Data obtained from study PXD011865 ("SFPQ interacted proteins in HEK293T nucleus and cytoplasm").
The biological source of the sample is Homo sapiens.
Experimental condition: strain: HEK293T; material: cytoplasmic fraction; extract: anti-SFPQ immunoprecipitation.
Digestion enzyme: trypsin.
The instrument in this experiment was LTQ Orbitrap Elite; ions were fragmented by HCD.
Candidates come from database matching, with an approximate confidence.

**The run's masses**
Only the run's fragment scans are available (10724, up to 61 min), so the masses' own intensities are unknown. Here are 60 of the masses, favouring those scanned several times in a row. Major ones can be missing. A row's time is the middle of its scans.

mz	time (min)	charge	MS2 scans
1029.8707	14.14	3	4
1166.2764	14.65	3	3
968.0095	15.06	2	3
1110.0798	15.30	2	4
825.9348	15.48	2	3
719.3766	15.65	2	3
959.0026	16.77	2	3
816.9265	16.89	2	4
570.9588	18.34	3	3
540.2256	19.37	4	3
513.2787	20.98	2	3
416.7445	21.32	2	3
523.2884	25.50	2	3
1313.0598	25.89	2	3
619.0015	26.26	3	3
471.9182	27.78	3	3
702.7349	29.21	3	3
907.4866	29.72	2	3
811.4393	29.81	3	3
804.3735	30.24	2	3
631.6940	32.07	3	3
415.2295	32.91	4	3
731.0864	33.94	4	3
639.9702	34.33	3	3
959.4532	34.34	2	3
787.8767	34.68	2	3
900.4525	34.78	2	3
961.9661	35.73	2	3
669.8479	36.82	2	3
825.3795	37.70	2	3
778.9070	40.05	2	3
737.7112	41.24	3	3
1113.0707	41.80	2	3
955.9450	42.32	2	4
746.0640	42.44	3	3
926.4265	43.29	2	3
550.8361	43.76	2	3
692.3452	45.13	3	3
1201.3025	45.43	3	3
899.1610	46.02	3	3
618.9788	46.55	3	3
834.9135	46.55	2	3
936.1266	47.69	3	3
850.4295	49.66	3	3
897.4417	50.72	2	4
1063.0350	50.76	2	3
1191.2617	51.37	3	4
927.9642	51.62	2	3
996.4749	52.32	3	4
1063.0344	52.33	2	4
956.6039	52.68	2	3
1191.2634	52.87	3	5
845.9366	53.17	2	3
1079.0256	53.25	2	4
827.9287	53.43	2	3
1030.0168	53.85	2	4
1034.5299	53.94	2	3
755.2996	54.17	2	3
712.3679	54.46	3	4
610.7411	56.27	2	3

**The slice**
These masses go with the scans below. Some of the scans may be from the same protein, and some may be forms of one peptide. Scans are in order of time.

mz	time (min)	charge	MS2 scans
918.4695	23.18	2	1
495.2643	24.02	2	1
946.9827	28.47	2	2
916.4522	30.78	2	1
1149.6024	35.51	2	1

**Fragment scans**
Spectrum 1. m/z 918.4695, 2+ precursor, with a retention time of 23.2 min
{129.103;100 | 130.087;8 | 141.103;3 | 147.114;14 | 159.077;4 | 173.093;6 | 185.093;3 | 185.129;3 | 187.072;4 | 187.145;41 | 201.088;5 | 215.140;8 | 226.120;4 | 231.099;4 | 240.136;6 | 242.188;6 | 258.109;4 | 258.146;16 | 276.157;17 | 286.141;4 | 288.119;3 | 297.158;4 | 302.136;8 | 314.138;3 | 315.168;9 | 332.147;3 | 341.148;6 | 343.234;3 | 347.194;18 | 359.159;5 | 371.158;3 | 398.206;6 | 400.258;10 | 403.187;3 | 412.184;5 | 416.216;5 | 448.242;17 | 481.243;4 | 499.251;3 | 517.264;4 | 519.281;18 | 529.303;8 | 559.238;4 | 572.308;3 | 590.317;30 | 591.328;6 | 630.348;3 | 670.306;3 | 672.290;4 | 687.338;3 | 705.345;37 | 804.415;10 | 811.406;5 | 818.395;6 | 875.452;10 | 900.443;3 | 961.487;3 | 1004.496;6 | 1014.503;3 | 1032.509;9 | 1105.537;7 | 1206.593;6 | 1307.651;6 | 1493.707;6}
Ions assigned: y1 +K 147.114 | y2 +E 276.157 | y3 +A 347.194 | y4 +T 448.242 | y5 +A 519.281 | y6 +A 590.317 | y7 +D 705.345 | y8 +V 804.415 | y9 +A 875.452 | y10 +E 1004.496 | y11 +T 1105.537 | y12 +T 1206.593 | y13 +T 1307.651 | y15 +GE 1493.707 | y16^2 +K 811.406 | b2 +TL 215.140 | b3 +K 343.234 | b4 +G 400.258 | b5 +E 529.303 | b6 +T 630.348 | b9 +TTE 961.487 | y1-18 129.103 | y1-17 130.087 | y2-18 258.146 | y6-18 572.308 | y7-18 687.338 | a2 187.145 | internal GE-28 159.077 | internal AT 173.093 | internal GE 187.072 | internal EA 201.088 | internal ET 231.099 | internal LK 242.188 | internal DAA 258.109 | internal AVD 286.141 | internal GET 288.119 | internal KGE-18 297.158 | internal TEA 302.136 | internal ETT-18 314.138 | internal KGE 315.168 | internal ETT 332.147 | internal DAAT 359.159 | internal TTEA 403.187 | internal KGET 416.216
Peptide candidates:
1) TLKGETTTEAVDAATAEK, very high, 99%
Protein: Immunoglobulin G-binding protein G (spg, P06654, Streptococcus sp.), a common contaminant

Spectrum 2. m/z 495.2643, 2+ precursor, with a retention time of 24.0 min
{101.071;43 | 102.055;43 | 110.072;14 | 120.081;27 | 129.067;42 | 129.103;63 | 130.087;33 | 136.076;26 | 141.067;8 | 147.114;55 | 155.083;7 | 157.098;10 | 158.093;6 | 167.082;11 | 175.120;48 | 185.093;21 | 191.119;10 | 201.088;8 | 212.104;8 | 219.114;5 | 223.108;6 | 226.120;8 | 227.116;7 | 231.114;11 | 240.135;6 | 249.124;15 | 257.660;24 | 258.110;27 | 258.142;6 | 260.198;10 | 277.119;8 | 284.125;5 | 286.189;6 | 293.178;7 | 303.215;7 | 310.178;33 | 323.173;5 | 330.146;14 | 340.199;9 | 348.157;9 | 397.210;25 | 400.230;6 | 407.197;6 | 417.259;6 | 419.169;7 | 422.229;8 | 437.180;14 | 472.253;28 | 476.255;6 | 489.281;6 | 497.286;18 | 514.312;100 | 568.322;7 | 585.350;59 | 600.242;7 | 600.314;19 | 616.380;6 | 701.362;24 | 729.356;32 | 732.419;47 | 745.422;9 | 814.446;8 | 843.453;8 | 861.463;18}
Ions assigned: y1 +R 175.120 | y2 +K 303.215 | y3 +N 417.259 | y4 +P 514.312 | y4^2 257.660 | y5 +A 585.350 | y5^2 293.178 | y6 +F 732.419 | y7 +E 861.463 | b2 +GA 129.067 | b3 +E 258.110 | y1-17 158.093 | y2-17 286.189 | y3-17 400.230 | y4-17 497.286 | y5-17 568.322 | y7-18 843.453 | y7-18^2 422.229 | a2 101.071 | internal FA-28 191.119 | internal AE 201.088 | internal PN 212.104 | internal FA 219.114 | internal EF-28 249.124 | internal EF 277.119 | internal AEF-18 330.146 | internal PNK 340.199 | internal AEF 348.157 | Imm-E 102.055 | Imm-F 120.081
Peptide candidates:
1) GAEFAPNKR, very high, 99%
Protein: Non-POU domain-containing octamer-binding protein (NONO, Q15233)

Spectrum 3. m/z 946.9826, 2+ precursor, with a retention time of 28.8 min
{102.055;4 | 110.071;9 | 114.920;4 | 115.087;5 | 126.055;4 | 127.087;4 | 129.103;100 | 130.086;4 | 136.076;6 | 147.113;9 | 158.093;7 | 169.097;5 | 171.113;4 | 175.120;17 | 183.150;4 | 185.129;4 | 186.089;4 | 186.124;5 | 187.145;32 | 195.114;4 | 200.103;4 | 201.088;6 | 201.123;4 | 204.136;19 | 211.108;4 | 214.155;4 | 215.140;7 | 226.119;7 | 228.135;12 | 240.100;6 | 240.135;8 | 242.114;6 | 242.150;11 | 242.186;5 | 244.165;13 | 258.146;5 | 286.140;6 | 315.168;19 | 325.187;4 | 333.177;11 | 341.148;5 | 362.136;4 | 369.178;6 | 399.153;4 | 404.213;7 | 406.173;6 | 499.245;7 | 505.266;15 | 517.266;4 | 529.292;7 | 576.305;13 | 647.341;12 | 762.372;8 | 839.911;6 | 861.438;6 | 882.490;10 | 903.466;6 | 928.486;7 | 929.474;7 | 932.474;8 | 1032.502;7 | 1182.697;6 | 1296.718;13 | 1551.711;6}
Relative to scan 1, the neutral mass is about 57.03 Da heavier. The peaks in common include scan 1's b2, b5 and y1. Moved by the same mass: scan 1's y2 to 333.177, y3 to 404.213, y4 to 505.266, y5 to 576.305, y6 to 647.341.
Ions assigned: y1 +K 147.113 | y2 +E(cam) 333.177 | y3 +A 404.213 | y4 +T 505.266 | y5 +A 576.305 | y6 +A 647.341 | y7 +D 762.372 | y8 +V 861.438 | y9 +A 932.474 | y16^2 839.911 | b2 +TL 215.140 | b5 +KGE 529.292 | b10 1032.502 | y1-18 129.103 | y1-17 130.086 | y2-18 315.168 | a2 187.145 | internal AVD 286.140 | Imm-E 102.055
Peptide candidates:
1) TLKGETTTEAVDAATAE(cam)K, moderate, 75%
Protein: Immunoglobulin G-binding protein G (spg, P06654, Streptococcus sp.), a common contaminant, if the peptide is right

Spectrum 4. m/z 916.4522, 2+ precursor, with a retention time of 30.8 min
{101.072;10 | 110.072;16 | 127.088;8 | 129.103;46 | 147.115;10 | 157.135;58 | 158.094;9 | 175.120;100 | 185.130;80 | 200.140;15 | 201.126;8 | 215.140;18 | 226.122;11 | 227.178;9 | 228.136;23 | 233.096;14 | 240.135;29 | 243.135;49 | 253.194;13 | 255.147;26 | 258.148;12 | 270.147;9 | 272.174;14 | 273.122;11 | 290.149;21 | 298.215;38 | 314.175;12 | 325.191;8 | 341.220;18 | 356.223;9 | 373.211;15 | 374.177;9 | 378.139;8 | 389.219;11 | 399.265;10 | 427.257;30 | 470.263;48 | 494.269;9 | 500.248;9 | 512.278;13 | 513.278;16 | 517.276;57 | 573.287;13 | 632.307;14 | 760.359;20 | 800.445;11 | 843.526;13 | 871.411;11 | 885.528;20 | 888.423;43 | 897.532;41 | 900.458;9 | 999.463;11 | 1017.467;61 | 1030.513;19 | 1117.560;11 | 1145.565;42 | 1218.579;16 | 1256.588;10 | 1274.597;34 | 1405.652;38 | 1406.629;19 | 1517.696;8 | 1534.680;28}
Ions assigned: y1 +R 175.120 | y2 +D 290.149 | y3 +V 389.219 | y4 +Q 517.276 | y5 +D 632.307 | y6 +Q 760.359 | y7 +Q 888.423 | y8 +Q(deam) 1017.467 | y9 +K 1145.565 | y9^2 573.287 | y10 +E 1274.597 | y11 +M 1405.652 | y12 +E 1534.680 | b2 +AL 185.130 | b3 +I 298.215 | b4 +E 427.257 | y1-17 158.094 | y2-17 273.122 | y4-17 500.248 | y7-17 871.411 | y8-18 999.463 | y10-18 1256.588 | a2 157.135 | a4 399.265 | internal QV-28 200.140 | internal IE-28 215.140 | internal LI 227.178 | internal QV 228.136 | internal EK-18 240.135 | internal IE 243.135 | internal EK 258.148 | internal LIE 356.223 | internal IEM 374.177 | Imm-Q 101.072
Peptide candidates:
1) ALIEMEKQ(deam)QQDQVDR, very high, 98%
Protein: Non-POU domain-containing octamer-binding protein (NONO, Q15233)

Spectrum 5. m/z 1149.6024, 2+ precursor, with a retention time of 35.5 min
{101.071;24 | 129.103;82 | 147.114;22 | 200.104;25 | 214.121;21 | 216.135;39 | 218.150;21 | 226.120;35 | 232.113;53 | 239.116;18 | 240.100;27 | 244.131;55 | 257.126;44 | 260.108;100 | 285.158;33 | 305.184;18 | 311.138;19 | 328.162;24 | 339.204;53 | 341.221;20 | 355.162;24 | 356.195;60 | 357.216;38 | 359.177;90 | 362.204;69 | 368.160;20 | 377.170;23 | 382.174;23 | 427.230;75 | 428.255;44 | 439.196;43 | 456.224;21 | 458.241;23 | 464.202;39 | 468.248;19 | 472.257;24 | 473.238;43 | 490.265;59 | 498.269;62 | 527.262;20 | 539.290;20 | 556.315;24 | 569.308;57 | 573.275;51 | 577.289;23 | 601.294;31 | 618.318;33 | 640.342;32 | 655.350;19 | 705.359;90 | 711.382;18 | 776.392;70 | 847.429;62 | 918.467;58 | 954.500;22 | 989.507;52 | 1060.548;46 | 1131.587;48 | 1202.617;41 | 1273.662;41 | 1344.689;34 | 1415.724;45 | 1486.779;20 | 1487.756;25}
Ions assigned: y1 +K 147.114 | y2 +A 218.150 | y3 +S 305.184 | y4 +G 362.204 | y5 +Q 490.265 | y6 +Q 618.318 | y7 +S 705.359 | y8 +A 776.392 | y9 +A 847.429 | y10 +A 918.467 | y11 +A 989.507 | y12 +A 1060.548 | y13 +A 1131.587 | y14 +A 1202.617 | y15 +A 1273.662 | y16 +A 1344.689 | y17 +A 1415.724 | y18 +A 1486.779 | b2 +DK 244.131 | b3 +L 357.216 | b4 +A 428.255 | b5 +Q 556.315 | b9 954.500 | b14^2 655.350 | y1-18 129.103 | y5-18 472.257 | y5-17 473.238 | y6-17 601.294 | b2-18 226.120 | b3-18 339.204 | b5-17 539.290 | a2 216.135 | internal AQ 200.104 | internal AAA 214.121 | internal QQ 257.126 | internal AAAA 285.158 | internal AQQ 328.162 | internal AQQQ 456.224 | Imm-Q 101.071
Peptide candidates:
1) DKLAQQQAAAAAAAAAAASQQGSAK, very high, 99%
Protein: F-box-like/WD repeat-containing protein TBL1XR1 (TBL1XR1, Q9BZK7)

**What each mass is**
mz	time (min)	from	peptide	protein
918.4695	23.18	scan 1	TLKGETTTEAVDAATAEK	spg of Streptococcus sp., a contaminant
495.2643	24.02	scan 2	GAEFAPNKR	NONO
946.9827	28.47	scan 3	TLKGETTTEAVDAATAE(cam)K (uncertain)	spg of Streptococcus sp., a contaminant, if the peptide is right
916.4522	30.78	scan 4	ALIEMEKQ(deam)QQDQVDR	NONO
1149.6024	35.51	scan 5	DKLAQQQAAAAAAAAAAASQQGSAK	TBL1XR1

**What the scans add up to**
- Scans 2 and 4: 2 peptides of Non-POU domain-containing octamer-binding protein (NONO, Q15233). These scans cover residues 273-287 and 460-468 of its 471 residues.